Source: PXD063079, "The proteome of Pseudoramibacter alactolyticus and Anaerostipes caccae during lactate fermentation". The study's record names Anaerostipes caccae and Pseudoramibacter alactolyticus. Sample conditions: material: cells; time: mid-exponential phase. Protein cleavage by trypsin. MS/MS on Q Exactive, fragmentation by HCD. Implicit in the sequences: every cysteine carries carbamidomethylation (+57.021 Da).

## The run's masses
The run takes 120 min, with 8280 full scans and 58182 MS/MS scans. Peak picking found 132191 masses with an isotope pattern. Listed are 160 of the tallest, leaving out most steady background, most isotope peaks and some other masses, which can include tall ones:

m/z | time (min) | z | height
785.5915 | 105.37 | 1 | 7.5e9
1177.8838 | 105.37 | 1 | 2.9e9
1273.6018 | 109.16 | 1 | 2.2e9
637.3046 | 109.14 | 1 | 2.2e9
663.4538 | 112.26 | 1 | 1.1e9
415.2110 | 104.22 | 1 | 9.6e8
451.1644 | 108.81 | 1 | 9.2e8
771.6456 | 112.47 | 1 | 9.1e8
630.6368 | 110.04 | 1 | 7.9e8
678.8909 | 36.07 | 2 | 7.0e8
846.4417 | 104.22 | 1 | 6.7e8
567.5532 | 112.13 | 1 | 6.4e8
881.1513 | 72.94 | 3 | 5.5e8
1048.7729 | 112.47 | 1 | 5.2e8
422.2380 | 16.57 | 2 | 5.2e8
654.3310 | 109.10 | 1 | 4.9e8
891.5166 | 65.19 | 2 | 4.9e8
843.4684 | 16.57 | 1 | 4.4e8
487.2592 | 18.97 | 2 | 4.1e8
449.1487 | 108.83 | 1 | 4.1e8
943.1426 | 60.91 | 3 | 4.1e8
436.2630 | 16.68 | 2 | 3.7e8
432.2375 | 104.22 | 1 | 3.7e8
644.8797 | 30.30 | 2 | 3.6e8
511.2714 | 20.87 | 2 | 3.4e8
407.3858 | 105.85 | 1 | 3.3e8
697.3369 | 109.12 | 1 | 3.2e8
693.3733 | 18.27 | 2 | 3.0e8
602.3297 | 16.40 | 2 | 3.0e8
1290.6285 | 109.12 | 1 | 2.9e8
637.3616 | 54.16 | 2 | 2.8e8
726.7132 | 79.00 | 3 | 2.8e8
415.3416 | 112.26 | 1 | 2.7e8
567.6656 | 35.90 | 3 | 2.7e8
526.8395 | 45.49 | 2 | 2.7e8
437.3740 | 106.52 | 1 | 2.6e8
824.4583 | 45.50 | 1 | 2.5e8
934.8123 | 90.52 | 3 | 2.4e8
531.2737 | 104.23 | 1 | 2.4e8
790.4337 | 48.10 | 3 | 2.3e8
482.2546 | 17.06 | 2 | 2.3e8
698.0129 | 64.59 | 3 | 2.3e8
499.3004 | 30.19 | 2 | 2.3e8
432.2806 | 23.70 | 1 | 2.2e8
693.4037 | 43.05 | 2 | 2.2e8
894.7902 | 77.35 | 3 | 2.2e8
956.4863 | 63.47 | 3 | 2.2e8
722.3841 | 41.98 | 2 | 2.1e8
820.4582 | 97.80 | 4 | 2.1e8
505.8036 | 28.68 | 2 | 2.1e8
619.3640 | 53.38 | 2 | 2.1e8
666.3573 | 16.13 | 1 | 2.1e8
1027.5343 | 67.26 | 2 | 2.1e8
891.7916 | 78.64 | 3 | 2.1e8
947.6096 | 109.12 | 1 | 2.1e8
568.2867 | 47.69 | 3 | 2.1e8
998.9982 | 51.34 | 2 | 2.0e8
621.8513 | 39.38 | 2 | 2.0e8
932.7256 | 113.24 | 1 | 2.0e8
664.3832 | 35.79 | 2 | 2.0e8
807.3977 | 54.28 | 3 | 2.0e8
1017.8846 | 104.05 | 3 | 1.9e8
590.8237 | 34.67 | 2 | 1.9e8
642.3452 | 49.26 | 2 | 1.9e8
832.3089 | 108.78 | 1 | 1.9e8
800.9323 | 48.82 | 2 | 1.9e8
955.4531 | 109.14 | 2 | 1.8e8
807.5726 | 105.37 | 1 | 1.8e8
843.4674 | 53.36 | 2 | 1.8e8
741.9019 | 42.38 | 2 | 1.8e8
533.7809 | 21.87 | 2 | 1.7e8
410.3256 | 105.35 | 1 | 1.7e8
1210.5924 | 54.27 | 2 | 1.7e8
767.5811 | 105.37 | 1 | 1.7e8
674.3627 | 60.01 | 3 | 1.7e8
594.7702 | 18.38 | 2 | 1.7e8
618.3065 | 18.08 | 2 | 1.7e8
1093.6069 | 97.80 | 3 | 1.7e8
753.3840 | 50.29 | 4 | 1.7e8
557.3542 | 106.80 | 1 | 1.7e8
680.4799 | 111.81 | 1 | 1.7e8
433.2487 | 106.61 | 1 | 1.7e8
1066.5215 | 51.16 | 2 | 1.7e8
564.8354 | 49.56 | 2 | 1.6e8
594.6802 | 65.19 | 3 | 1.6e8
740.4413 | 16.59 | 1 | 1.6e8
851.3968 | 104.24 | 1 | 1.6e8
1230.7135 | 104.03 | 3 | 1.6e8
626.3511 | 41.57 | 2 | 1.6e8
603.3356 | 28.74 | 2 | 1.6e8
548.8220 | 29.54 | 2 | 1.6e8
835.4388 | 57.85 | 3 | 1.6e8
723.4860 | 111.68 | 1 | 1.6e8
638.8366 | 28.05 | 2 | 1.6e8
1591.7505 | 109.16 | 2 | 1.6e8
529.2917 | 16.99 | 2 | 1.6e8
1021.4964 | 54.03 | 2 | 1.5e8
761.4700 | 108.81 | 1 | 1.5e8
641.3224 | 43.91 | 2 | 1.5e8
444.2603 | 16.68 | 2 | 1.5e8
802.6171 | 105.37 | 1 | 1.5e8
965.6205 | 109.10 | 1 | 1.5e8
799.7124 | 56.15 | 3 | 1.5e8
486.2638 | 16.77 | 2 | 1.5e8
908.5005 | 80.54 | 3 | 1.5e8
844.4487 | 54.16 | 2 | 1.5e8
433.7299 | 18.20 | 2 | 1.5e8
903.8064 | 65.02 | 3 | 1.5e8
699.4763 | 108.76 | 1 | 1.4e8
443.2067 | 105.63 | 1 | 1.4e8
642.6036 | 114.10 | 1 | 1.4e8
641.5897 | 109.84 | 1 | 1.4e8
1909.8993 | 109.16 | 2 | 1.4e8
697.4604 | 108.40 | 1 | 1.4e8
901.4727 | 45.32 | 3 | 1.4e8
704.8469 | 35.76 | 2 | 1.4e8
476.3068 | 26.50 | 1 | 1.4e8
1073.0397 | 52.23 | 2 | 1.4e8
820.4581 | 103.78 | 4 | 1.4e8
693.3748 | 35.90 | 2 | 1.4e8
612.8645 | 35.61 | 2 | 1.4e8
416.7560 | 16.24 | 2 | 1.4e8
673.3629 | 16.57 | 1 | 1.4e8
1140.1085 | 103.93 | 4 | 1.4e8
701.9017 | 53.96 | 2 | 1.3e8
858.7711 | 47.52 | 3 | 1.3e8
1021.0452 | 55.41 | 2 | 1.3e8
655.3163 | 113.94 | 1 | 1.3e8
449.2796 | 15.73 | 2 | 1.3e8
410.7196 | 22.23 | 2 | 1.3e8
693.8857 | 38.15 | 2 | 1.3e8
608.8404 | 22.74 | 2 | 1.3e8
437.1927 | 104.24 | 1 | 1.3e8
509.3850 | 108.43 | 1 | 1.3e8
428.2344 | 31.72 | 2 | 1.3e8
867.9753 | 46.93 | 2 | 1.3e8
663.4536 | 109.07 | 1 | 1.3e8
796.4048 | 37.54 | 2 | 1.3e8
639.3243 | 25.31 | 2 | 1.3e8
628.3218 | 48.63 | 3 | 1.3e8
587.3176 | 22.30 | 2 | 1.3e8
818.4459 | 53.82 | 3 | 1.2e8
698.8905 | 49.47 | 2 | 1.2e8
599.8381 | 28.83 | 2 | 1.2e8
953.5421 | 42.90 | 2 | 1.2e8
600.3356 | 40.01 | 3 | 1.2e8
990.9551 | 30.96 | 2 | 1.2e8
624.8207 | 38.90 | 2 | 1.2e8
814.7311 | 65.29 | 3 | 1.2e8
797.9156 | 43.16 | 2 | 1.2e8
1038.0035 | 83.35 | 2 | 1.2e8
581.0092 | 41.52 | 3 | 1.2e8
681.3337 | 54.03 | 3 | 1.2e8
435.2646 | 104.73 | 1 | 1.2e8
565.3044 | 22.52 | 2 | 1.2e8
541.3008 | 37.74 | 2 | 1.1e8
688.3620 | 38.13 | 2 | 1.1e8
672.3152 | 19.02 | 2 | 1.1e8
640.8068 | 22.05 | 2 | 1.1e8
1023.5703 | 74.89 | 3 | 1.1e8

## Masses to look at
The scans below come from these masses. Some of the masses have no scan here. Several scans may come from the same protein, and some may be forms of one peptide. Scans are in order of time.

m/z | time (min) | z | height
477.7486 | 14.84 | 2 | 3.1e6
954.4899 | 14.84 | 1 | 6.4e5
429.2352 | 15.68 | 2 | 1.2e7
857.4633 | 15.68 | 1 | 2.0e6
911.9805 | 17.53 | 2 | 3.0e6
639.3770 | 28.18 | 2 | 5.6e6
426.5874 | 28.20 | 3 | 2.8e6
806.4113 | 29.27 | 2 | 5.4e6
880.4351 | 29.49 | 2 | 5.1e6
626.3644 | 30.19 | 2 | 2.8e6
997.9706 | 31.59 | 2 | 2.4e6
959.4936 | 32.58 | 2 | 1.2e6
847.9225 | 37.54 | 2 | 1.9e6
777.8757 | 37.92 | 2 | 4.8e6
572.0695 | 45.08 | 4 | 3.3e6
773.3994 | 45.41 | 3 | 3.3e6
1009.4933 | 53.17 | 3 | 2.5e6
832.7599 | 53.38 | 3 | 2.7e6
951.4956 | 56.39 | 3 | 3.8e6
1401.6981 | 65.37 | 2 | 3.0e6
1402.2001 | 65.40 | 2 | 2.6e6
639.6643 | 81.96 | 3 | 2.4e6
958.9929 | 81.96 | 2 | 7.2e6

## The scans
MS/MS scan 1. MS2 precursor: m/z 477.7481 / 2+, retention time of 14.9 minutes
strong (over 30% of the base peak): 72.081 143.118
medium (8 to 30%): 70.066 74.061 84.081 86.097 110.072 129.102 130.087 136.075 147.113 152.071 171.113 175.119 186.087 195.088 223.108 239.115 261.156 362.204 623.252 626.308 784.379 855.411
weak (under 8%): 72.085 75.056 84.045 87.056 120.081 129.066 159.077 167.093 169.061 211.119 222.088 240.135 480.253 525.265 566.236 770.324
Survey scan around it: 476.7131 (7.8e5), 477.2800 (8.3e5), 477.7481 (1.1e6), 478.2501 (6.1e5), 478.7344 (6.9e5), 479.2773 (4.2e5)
Candidate peptides: {"VASATYTGGK": "almost certain, 99%"}
Matched peaks: Imm-V at 72.081; a2+ at 143.118; y8+ at 784.379; y1-H2O+ at 129.102; b2+ at 171.113; Imm-K-NH3 at 84.081; Imm-Y at 136.075; y4+ at 362.204; y3+ at 261.156; y6+ at 626.308; y9+ at 855.411; y1+ at 147.113; y1-NH3+ at 130.087; Imm-T at 74.061; y5+ at 525.265; internal-AS at 159.077; b3-H2O+ at 240.135

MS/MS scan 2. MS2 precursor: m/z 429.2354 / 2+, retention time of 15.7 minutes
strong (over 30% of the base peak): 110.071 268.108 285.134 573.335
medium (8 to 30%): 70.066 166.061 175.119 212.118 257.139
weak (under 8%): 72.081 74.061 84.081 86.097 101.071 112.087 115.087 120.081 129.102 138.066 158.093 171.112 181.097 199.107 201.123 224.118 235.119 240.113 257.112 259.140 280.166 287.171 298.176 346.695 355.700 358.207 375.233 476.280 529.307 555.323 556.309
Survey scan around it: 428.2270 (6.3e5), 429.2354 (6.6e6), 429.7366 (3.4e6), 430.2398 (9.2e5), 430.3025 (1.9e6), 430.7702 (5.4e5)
Candidate peptides: {"FHPTVTR": "almost certain, 99%"}
Matched peaks: y5+ at 573.335; b2+ at 285.134; Imm-H at 110.071; a2+ at 257.139; y1+ at 175.119; Imm-P at 70.066; Imm-V at 72.081; y5-H2O+ at 555.323; Imm-F at 120.081; y5-NH3+ at 556.309; y6++ at 355.700; y4+ at 476.280; internal-PT at 199.107; y2-NH3+ at 259.140; y5++ at 287.171; internal-PT-H2O at 181.097; internal-PTV-H2O at 280.166; internal-PTV at 298.176; y6-H2O++ at 346.695; internal-PT-CO at 171.112; Imm-R-NH3 at 112.087; internal-TV at 201.123; y3+ at 375.233; internal-HP at 235.119; y1-NH3+ at 158.093; y3-NH3+ at 358.207; Imm-T at 74.061

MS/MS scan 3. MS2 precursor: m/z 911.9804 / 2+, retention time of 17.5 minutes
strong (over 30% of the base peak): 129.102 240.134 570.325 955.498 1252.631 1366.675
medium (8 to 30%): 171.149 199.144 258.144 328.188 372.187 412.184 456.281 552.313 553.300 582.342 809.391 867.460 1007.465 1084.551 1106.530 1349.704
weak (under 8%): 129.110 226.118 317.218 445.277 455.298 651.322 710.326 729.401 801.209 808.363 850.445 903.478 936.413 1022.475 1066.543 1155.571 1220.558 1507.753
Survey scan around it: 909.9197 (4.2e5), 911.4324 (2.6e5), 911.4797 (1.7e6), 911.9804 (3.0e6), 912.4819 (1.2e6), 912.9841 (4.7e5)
Candidate peptides: {"VVEKNPAEPEFHQAVK selected as M+1": "almost certain, 99%"}
Matched peaks: y11+ at 1252.631; b5+ at 570.325; y8+ at 955.498; internal-EK-H2O at 240.134; y1-H2O+ at 129.102; y12+ at 1366.675; b2+ at 199.144; a2+ at 171.149; b3+ at 328.188; b8+ at 867.460; b5-NH3+ at 553.300; internal-EK at 258.144; b4+ at 456.281; b5-H2O+ at 552.313; y5+ at 582.342; internal-EKN at 372.187; internal-NPAE at 412.184; y9+ at 1084.551; y6+ at 729.401; y10+ at 1155.571; internal-PEFHQA at 710.326; y4+ at 445.277; y9-H2O+ at 1066.543; y3+ at 317.218

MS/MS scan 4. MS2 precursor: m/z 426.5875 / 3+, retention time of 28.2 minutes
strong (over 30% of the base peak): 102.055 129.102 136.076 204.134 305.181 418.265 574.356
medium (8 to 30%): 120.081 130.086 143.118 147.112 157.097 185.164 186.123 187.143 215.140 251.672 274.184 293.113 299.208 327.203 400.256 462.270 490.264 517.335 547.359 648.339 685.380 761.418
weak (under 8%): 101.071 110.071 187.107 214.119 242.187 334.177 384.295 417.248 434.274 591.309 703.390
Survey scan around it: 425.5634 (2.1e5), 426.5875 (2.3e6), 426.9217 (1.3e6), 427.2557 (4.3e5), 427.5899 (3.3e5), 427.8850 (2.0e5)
Candidate peptides: {"IKGLYEGVLTGK": "almost certain, 98%"}
Matched peaks: Imm-Y at 136.076; y1-H2O+ at 129.102; y3+ at 305.181; y4+ at 418.265; y2+ at 204.134; Imm-E at 102.055; y6+ at 574.356; y1+ at 147.112; y1-NH3+ at 130.086; y4-H2O+ at 400.256; b7+ at 761.418; internal-KGLY at 462.270; y2-H2O+ at 186.123; b3+ at 299.208; y5+ at 517.335; internal-LT-CO at 187.143; internal-GV at 157.097; internal-YE at 293.113; internal-LT at 215.140; internal-GLY at 334.177; y2-NH3+ at 187.107; b2+ at 242.187

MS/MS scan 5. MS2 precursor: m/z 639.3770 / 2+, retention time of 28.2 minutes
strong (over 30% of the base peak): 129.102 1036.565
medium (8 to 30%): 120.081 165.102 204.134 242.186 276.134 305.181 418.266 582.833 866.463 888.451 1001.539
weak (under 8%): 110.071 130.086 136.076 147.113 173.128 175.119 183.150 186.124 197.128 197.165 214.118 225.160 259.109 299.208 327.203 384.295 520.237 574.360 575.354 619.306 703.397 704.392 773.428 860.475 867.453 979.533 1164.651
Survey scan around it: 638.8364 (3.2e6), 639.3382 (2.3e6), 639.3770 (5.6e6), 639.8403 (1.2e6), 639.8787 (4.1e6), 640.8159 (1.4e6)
Same neutral mass as scan 4, at another charge and at about the same time. Recurring here: that scan's b2+, b3+, y1+, y2+, y3+, y4+ and y6+.
Candidate peptides: {"IKGLYEGVLTGK": "almost certain, 99%"}
Matched peaks: y1-H2O+ at 129.102; y10+ at 1036.565; y11++ at 582.833; y8+ at 866.463; y3+ at 305.181; y4+ at 418.266; y2+ at 204.134; b2+ at 242.186; y6+ at 574.360; y7+ at 703.397; y1+ at 147.113; b3+ at 299.208; Imm-Y at 136.076; b6+ at 704.392; y2-H2O+ at 186.124; b5+ at 575.354; y11+ at 1164.651; y1-NH3+ at 130.086; b2-NH3+ at 225.160

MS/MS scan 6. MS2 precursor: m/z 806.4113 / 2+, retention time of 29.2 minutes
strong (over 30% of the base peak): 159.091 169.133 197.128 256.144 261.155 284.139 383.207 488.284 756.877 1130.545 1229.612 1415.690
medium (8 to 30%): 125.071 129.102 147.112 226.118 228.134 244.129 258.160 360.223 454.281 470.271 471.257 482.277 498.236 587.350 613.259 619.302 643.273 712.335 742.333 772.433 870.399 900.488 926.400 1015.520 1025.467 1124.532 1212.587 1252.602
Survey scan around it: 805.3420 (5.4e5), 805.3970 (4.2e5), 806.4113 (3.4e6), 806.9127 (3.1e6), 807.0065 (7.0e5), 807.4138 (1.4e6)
Candidate peptides: {"VPWVDDQGQVQVNK": "almost certain, 99%"}
Matched peaks: y10+ at 1130.545; y11+ at 1229.612; internal-PW at 284.139; b3+ at 383.207; y12+ at 1415.690; y2+ at 261.155; y13++ at 756.877; Imm-W at 159.091; b2+ at 197.128; internal-PW-CO at 256.144; a2+ at 169.133; y4+ at 488.284; y9+ at 1015.520; y1-H2O+ at 129.102; b9+ at 1025.467; y3+ at 360.223; y7+ at 772.433; internal-PWVD at 498.236; y8+ at 900.488; y5+ at 587.350; internal-QV at 228.134; b10+ at 1124.532; b4+ at 482.277; y4-NH3+ at 471.257; y1+ at 147.112; b11+ at 1252.602; internal-PWVDD at 613.259; a4+ at 454.281; y4-H2O+ at 470.271; y2-NH3+ at 244.129; b6+ at 712.335; y11-NH3+ at 1212.587

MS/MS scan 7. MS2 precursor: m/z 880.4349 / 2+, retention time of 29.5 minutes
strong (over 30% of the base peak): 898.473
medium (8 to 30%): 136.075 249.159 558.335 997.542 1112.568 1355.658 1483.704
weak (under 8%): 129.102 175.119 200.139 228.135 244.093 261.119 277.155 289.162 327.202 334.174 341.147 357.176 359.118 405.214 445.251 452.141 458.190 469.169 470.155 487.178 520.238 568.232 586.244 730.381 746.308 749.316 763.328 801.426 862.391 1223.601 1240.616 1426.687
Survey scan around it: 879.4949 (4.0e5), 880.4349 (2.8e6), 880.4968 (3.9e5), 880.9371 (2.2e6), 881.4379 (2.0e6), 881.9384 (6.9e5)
Candidate peptides: {"YIGADQDVPAGDIGVGGR": "almost certain, 99%"}
Matched peaks: y10+ at 898.473; a2+ at 249.159; y6+ at 558.335; y11+ at 997.542; y12+ at 1112.568; y16+ at 1483.704; y14+ at 1355.658; Imm-Y at 136.075; b3+ at 334.174; internal-DQ at 244.093; b2+ at 277.155; y5+ at 445.251; y13+ at 1240.616; y8+ at 730.381; y3+ at 289.162; y9+ at 801.426; y13-NH3+ at 1223.601; internal-DQD at 359.118; b7+ at 763.328; y1+ at 175.119; b5+ at 520.238; internal-IGVG at 327.202; b8+ at 862.391; y15+ at 1426.687; internal-PAGD at 341.147; internal-DQDV at 458.190; b4+ at 405.214; internal-IGAD at 357.176

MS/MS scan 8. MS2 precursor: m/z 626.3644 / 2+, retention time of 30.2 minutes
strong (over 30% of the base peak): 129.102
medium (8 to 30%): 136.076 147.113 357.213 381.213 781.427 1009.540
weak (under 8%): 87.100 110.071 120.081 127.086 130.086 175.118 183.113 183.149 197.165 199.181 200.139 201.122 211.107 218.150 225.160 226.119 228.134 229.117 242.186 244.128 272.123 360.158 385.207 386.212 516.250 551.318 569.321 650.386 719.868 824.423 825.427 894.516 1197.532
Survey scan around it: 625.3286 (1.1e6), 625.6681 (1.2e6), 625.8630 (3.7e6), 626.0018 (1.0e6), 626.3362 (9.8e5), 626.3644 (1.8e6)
Candidate peptides: {"LKDIMVGIYAK selected as M+1": "almost certain, 99%"}
Matched peaks: y1-H2O+ at 129.102; y9+ at 1009.540; Imm-Y at 136.076; y3+ at 381.213; b3+ at 357.213; y1+ at 147.113; y7+ at 781.427; b2+ at 242.186; y5+ at 551.318; y10++ at 569.321; y1-NH3+ at 130.086; y2+ at 218.150; y6+ at 650.386; y8+ at 894.516; y2-NH3+ at 201.122; b2-NH3+ at 225.160; y2-H2O+ at 200.139; internal-DIM at 360.158

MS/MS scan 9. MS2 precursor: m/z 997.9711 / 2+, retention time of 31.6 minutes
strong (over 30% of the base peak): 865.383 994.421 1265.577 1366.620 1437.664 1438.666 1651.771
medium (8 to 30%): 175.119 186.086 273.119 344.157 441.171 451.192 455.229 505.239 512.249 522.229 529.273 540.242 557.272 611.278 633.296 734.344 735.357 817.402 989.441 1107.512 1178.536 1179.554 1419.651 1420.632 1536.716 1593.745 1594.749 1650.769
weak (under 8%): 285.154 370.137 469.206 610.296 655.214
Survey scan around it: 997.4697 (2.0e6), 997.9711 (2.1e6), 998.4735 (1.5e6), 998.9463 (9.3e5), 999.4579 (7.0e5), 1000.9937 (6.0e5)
Candidate peptides: {"ASNAGGVATSALEMTQNSER selected as M+1": "almost certain, 99%"}
Matched peaks: y13+ isotope at 1438.666; y13+ at 1437.664; y12+ at 1366.620; y11+ at 1265.577; y7+ at 865.383; y8+ at 994.421; y16+ isotope at 1651.771; y9+ at 1107.512; y16+ at 1650.769; y6+ at 734.344; y10+ at 1178.536; b7-NH3+ at 540.242; y15+ isotope at 1594.749; b8-NH3+ at 611.278; b7+ at 557.272; y14+ at 1536.716; b3+ at 273.119; y5+ at 633.296; b4+ at 344.157; b6-NH3+ at 441.171; internal-NA at 186.086; y13-NH3+ at 1420.632; y1+ at 175.119; y15+ at 1593.745; y13-H2O+ at 1419.651; a7+ at 529.273; y4+ at 505.239; internal-AGGV at 285.154; b8-H2O+ at 610.296

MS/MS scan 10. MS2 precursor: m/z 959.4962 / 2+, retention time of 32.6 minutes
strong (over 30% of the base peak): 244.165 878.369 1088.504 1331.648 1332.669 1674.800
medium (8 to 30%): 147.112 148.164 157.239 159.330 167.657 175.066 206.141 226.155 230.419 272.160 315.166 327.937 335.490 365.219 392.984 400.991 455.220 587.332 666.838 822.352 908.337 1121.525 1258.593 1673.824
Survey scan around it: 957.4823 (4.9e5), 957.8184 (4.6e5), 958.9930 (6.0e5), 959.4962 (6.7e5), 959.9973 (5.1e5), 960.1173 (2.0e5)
Candidate peptides: {"NSLTGLPIGGGKGGSDFDPK selected as M+1": "highly likely, 90%"}
Matched peaks: y2+ at 244.165; y14+ at 1331.648; b18+ at 1673.824; b3+ at 315.166; y8+ at 822.352; b5-H2O+ at 455.220; y12+ at 1121.525; y2-H2O+ at 226.155; internal-LTG at 272.160; y1+ at 147.112

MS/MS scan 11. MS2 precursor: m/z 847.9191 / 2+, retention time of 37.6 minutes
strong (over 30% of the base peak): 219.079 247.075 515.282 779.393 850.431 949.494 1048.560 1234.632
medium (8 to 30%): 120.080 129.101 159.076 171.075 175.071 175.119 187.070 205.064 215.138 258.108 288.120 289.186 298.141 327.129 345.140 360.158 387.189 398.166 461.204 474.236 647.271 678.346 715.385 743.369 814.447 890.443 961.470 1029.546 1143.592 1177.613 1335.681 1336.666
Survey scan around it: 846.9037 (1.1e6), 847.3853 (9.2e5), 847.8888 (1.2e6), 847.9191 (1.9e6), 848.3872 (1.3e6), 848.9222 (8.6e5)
Candidate peptides: {"DMLTGEVVATYPEAAK": "almost certain, 99%"}
Matched peaks: y5+ at 515.282; b2+ at 247.075; y9+ at 949.494; y8+ at 850.431; y12+ at 1234.632; a2+ at 219.079; y10+ at 1048.560; y7+ at 779.393; y6+ at 678.346; b3+ at 360.158; y13+ at 1335.681; b6+ at 647.271; internal-PEA at 298.141; y1-H2O+ at 129.101; y11+ at 1177.613; internal-TGE at 288.120; internal-LT at 215.138; b4+ at 461.204; internal-TGEV at 387.189; internal-TG at 159.076; y3+ at 289.186; internal-GE at 187.070

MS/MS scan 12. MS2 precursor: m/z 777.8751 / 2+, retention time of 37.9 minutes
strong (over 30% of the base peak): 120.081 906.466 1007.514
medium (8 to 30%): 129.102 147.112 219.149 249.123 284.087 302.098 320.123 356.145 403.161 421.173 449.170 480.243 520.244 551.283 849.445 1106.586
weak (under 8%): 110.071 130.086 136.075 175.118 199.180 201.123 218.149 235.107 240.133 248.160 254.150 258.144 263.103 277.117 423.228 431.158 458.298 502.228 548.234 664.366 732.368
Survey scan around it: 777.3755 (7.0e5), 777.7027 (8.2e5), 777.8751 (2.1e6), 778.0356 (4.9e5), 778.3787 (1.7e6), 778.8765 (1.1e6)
Candidate peptides: {"EGDFVTGANIAGFEK": "almost certain, 99%"}
Matched peaks: y10+ at 1007.514; Imm-F at 120.081; y9+ at 906.466; b3+ at 302.098; b3-H2O+ at 284.087; y5+ at 551.283; y11+ at 1106.586; y4+ at 480.243; a4+ at 421.173; y1+ at 147.112; y1-H2O+ at 129.102; internal-FE-CO at 249.123; b4+ at 449.170; y8+ at 849.445; internal-GDF at 320.123; internal-VT at 201.123; b5+ at 548.234; y6+ at 664.366; internal-FE at 277.117; b4-H2O+ at 431.158; y1-NH3+ at 130.086; internal-DF-CO at 235.107; y3+ at 423.228; y2-H2O+ at 258.144; internal-DF at 263.103

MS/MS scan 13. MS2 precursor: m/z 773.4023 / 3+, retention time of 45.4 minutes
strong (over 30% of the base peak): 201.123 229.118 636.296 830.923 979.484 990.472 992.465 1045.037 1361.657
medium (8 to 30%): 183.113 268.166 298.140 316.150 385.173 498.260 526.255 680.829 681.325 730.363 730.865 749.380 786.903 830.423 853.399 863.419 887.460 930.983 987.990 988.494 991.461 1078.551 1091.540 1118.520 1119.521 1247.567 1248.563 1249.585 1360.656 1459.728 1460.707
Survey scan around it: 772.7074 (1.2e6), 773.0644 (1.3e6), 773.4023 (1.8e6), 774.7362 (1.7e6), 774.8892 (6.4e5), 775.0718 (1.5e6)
Candidate peptides: {"EVLDSLSIVIEQHEEEYRK selected as M+2": "almost certain, 99%"}
Matched peaks: a2+ at 201.123; b2+ at 229.118; y13++ isotope at 830.923; y16-NH3++ at 979.484; y10+ isotope at 1361.657; y7+ at 990.472; y9+ isotope at 1248.563; y16++ isotope at 988.494; y9+ at 1247.567; y10+ at 1360.656; y13++ at 830.423; y11+ at 1459.728; internal-LDS-H2O at 298.140; y11++ isotope at 730.865; y8+ isotope at 1119.521; y10++ isotope at 681.325; y10++ at 680.829; internal-LDS at 316.150; y6+ at 853.399; y12++ at 786.903; y8+ at 1118.520; b5-H2O+ at 526.255; y11++ at 730.363; y16++ at 987.990

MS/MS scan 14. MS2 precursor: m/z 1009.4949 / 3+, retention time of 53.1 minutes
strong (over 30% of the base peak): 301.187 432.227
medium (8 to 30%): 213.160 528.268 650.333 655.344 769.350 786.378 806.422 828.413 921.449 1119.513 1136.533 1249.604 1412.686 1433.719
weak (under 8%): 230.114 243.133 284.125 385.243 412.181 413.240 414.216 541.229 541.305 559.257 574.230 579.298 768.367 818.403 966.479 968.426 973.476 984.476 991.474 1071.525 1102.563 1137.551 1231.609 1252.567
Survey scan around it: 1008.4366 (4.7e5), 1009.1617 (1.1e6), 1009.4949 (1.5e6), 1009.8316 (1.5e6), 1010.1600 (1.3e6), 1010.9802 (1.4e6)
Candidate peptides: {"LVAEGANMPTSIEATQYLQSN(deam)GVAFMPGK selected as M+1": "highly likely, 90%"}
Matched peaks: y3+ at 301.187; y4+ at 432.227; b8+ at 786.378; b2+ at 213.160; y11-NH3+ at 1119.513; y9+ at 921.449; y11+ at 1136.533; y8+ at 806.422; y6+ at 650.333; y12+ at 1249.604; y13+ at 1412.686; internal-PTSIE at 528.268; b7+ at 655.344; b8-NH3+ at 769.350; y5+ at 579.298; y10-NH3+ at 991.474; b11+ at 1071.525; b6+ at 541.305; b8-H2O+ at 768.367; b10-H2O+ at 966.479; b4+ at 413.240; y4-H2O+ at 414.216; b10+ at 984.476; y12-H2O+ at 1231.609; internal-TQ at 230.114; a4+ at 385.243; internal-IE at 243.133

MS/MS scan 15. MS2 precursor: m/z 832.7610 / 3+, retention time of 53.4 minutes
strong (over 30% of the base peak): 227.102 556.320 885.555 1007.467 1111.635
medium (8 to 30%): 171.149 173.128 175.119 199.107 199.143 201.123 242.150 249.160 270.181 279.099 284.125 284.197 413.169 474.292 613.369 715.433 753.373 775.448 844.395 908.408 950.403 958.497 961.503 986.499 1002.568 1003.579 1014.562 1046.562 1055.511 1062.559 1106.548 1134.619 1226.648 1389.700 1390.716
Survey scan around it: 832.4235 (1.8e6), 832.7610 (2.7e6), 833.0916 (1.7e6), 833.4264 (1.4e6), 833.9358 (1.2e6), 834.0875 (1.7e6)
Candidate peptides: {"VVALSDSN(deam)GYVYDPEGIQLDIVK selected as M+1": "highly likely, 90%"}
Matched peaks: y10+ at 1111.635; internal-PE at 227.102; y10++ at 556.320; b10+ at 1007.467; b3+ at 270.181; internal-PE-CO at 199.107; b2+ at 199.143; a2+ at 171.149; y6+ at 715.433; y11+ at 1226.648; internal-LS-CO at 173.128; b11+ at 1106.548; internal-YD at 279.099; y4+ at 474.292; internal-PEG at 284.125; internal-VAL at 284.197; internal-LS at 201.123; b9+ at 844.395; internal-IQ at 242.150

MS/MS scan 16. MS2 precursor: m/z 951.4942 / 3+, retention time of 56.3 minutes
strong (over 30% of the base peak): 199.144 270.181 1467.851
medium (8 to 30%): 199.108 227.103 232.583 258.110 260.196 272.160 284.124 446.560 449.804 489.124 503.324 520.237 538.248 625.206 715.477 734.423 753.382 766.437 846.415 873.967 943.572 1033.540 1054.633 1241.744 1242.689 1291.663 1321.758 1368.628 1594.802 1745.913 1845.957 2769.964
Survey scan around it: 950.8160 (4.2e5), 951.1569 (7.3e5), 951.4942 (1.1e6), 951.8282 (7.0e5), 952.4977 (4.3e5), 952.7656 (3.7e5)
Candidate peptides: {"VVALSDSN(deam)GYVYDPEGIQLDIVKDIK selected as M+1": "highly likely, 90%"}
Matched peaks: y13+ at 1467.851; b3+ at 270.181; b2+ at 199.144; y6+ at 715.477; y15+ at 1745.913; y13++ at 734.423; y2+ at 260.196; y11+ at 1241.744; y9-NH3+ at 1054.633; y23++ at 1291.663; y8+ at 943.572; internal-ALS at 272.160; internal-PE at 227.103; y4+ at 503.324; internal-PEG at 284.124; internal-PE-CO at 199.108

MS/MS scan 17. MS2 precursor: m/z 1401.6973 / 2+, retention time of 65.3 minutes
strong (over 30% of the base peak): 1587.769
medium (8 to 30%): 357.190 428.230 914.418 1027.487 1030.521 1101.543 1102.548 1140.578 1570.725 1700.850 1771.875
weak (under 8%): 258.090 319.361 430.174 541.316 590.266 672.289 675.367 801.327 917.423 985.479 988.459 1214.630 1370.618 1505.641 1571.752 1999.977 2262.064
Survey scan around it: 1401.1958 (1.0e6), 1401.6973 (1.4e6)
Candidate peptides: {"GIWAITCDLALPCATQNELLIDDAK selected as M+1": "highly likely, 90%"}
Matched peaks: y14+ at 1587.769; b4+ at 428.230; y15+ at 1700.850; y10-H2O+ at 1140.578; b16+ at 1771.875; b10+ isotope at 1102.548; b3+ at 357.190; b10+ at 1101.543; b9+ at 1030.521; y14-NH3+ at 1570.725; b11+ at 1214.630; y18+ at 1999.977; b5+ at 541.316; internal-PCAT at 430.174; b8+ at 917.423; internal-PC at 258.090

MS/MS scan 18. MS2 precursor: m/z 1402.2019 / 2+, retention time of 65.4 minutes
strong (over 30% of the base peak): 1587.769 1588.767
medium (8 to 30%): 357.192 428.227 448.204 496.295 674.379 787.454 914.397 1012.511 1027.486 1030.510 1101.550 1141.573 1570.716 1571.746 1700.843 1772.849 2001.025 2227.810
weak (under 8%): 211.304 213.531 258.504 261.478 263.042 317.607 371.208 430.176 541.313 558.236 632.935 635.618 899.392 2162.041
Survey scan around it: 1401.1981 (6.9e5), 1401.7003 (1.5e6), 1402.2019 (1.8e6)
Candidate peptides: {"GIWAITCDLALPCATQNELLIDDAK selected as M+2": "highly likely, 90%"}
Matched peaks: y14+ isotope at 1588.767; y14+ at 1587.769; b4+ at 428.227; y15+ at 1700.843; b3+ at 357.192; y6+ at 674.379; b10+ at 1101.550; y4+ at 448.204; b9-H2O+ at 1012.511; y10-NH3+ at 1141.573; b9+ at 1030.510; y14-NH3+ at 1570.716; y7+ at 787.454; internal-PCAT at 430.176; b8-H2O+ at 899.392; b5+ at 541.313; internal-IWA at 371.208; internal-PCATQ at 558.236

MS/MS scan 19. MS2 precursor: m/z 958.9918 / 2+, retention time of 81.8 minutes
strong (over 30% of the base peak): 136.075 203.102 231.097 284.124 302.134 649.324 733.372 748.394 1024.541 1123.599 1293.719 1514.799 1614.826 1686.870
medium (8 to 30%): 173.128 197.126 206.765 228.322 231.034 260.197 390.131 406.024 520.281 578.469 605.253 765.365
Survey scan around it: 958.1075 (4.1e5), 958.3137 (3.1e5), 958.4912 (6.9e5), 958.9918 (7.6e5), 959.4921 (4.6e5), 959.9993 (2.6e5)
Candidate peptides: {"TEATGYGLVYIVEEMLK selected as M+1": "almost certain, 99%"}
Matched peaks: y8+ at 1024.541; b2+ at 231.097; y9+ at 1123.599; y11+ at 1293.719; y6+ at 748.394; b3+ at 302.134; a2+ at 203.102; Imm-Y at 136.075; y14+ at 1614.826; b3-H2O+ at 284.124; y5+ at 649.324; internal-EEM at 390.131; b6-H2O+ at 605.253; y4+ at 520.281; y2+ at 260.197

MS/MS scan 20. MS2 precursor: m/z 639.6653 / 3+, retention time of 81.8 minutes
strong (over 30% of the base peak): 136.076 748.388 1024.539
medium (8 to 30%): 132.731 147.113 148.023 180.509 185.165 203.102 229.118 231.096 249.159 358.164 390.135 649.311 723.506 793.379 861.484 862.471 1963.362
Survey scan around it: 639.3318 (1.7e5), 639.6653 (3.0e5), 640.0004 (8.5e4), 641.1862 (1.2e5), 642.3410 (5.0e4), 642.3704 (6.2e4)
Candidate peptides: {"TEATGYGLVYIVEEMLK selected as M+1": "highly likely, 90%"}
Matched peaks: Imm-Y at 136.076; y6+ at 748.388; y8+ at 1024.539; y7+ at 861.484; y5+ at 649.311; b8+ at 793.379; a2+ at 203.102; internal-EEM at 390.135; internal-VE at 229.118; b2+ at 231.096; y1+ at 147.113

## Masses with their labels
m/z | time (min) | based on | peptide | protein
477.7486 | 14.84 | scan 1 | VASATYTGGK | Glutamate dehydrogenase (E6MFM4)
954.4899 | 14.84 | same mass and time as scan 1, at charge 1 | VASATYTGGK | Glutamate dehydrogenase (E6MFM4)
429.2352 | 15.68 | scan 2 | FHPTVTR | Glutamate dehydrogenase (E6MFM4)
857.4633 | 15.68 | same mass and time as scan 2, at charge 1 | FHPTVTR | Glutamate dehydrogenase (E6MFM4)
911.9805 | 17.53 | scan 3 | VVEKNPAEPEFHQAVK selected as M+1 | Glutamate dehydrogenase (E6MFM4)
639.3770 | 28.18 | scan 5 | IKGLYEGVLTGK | Glutamate dehydrogenase (E6MFM4)
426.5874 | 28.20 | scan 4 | IKGLYEGVLTGK | Glutamate dehydrogenase (E6MFM4)
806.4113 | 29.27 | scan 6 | VPWVDDQGQVQVNK | Glutamate dehydrogenase (E6MFM4)
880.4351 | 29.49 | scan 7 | YIGADQDVPAGDIGVGGR | Glutamate dehydrogenase (E6MFM4)
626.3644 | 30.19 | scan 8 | LKDIMVGIYAK selected as M+1 | Glutamate dehydrogenase (E6MFM4)
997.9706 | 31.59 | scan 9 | ASNAGGVATSALEMTQNSER selected as M+1 | Glutamate dehydrogenase (E6MFM4)
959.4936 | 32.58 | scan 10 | NSLTGLPIGGGKGGSDFDPK selected as M+1 | Glutamate dehydrogenase (E6MFM4)
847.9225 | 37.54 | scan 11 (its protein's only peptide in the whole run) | DMLTGEVVATYPEAAK | Hydrid cluster protein-associated redox disulfide domain protein (E6MDN2) (rests on one peptide)
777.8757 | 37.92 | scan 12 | EGDFVTGANIAGFEK | Glutamate dehydrogenase (E6MFM4)
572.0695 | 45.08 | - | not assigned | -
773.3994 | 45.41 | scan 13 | EVLDSLSIVIEQHEEEYRK selected as M+2 | Glutamate dehydrogenase (E6MFM4)
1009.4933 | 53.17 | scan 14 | LVAEGANMPTSIEATQYLQSN(deam)GVAFMPGK selected as M+1 | Glutamate dehydrogenase (E6MFM4)
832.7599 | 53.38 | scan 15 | VVALSDSN(deam)GYVYDPEGIQLDIVK selected as M+1 | Glutamate dehydrogenase (E6MFM4)
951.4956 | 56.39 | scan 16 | VVALSDSN(deam)GYVYDPEGIQLDIVKDIK selected as M+1 | Glutamate dehydrogenase (E6MFM4)
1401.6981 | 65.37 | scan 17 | GIWAITCDLALPCATQNELLIDDAK selected as M+1 | Glutamate dehydrogenase (E6MFM4)
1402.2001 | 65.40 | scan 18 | GIWAITCDLALPCATQNELLIDDAK selected as M+2 | Glutamate dehydrogenase (E6MFM4)
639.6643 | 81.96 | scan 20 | TEATGYGLVYIVEEMLK selected as M+1 | Glutamate dehydrogenase (E6MFM4)
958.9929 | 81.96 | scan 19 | TEATGYGLVYIVEEMLK selected as M+1 | Glutamate dehydrogenase (E6MFM4)

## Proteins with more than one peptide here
- Scans 1, 2, 3, 4, 5, 6, 7, 8, 9, 10, 12, 13, 14, 15, 16, 17, 18, 19 and 20: 16 peptides of Glutamate dehydrogenase (HMP0721_0785, E6MFM4). These scans cover residues 11-45, 63-76, 95-101, 115-134, 155-172, 184-195, 206-222, 256-281, 295-329, 338-386, 398-408 and 419-433 of its 444 residues.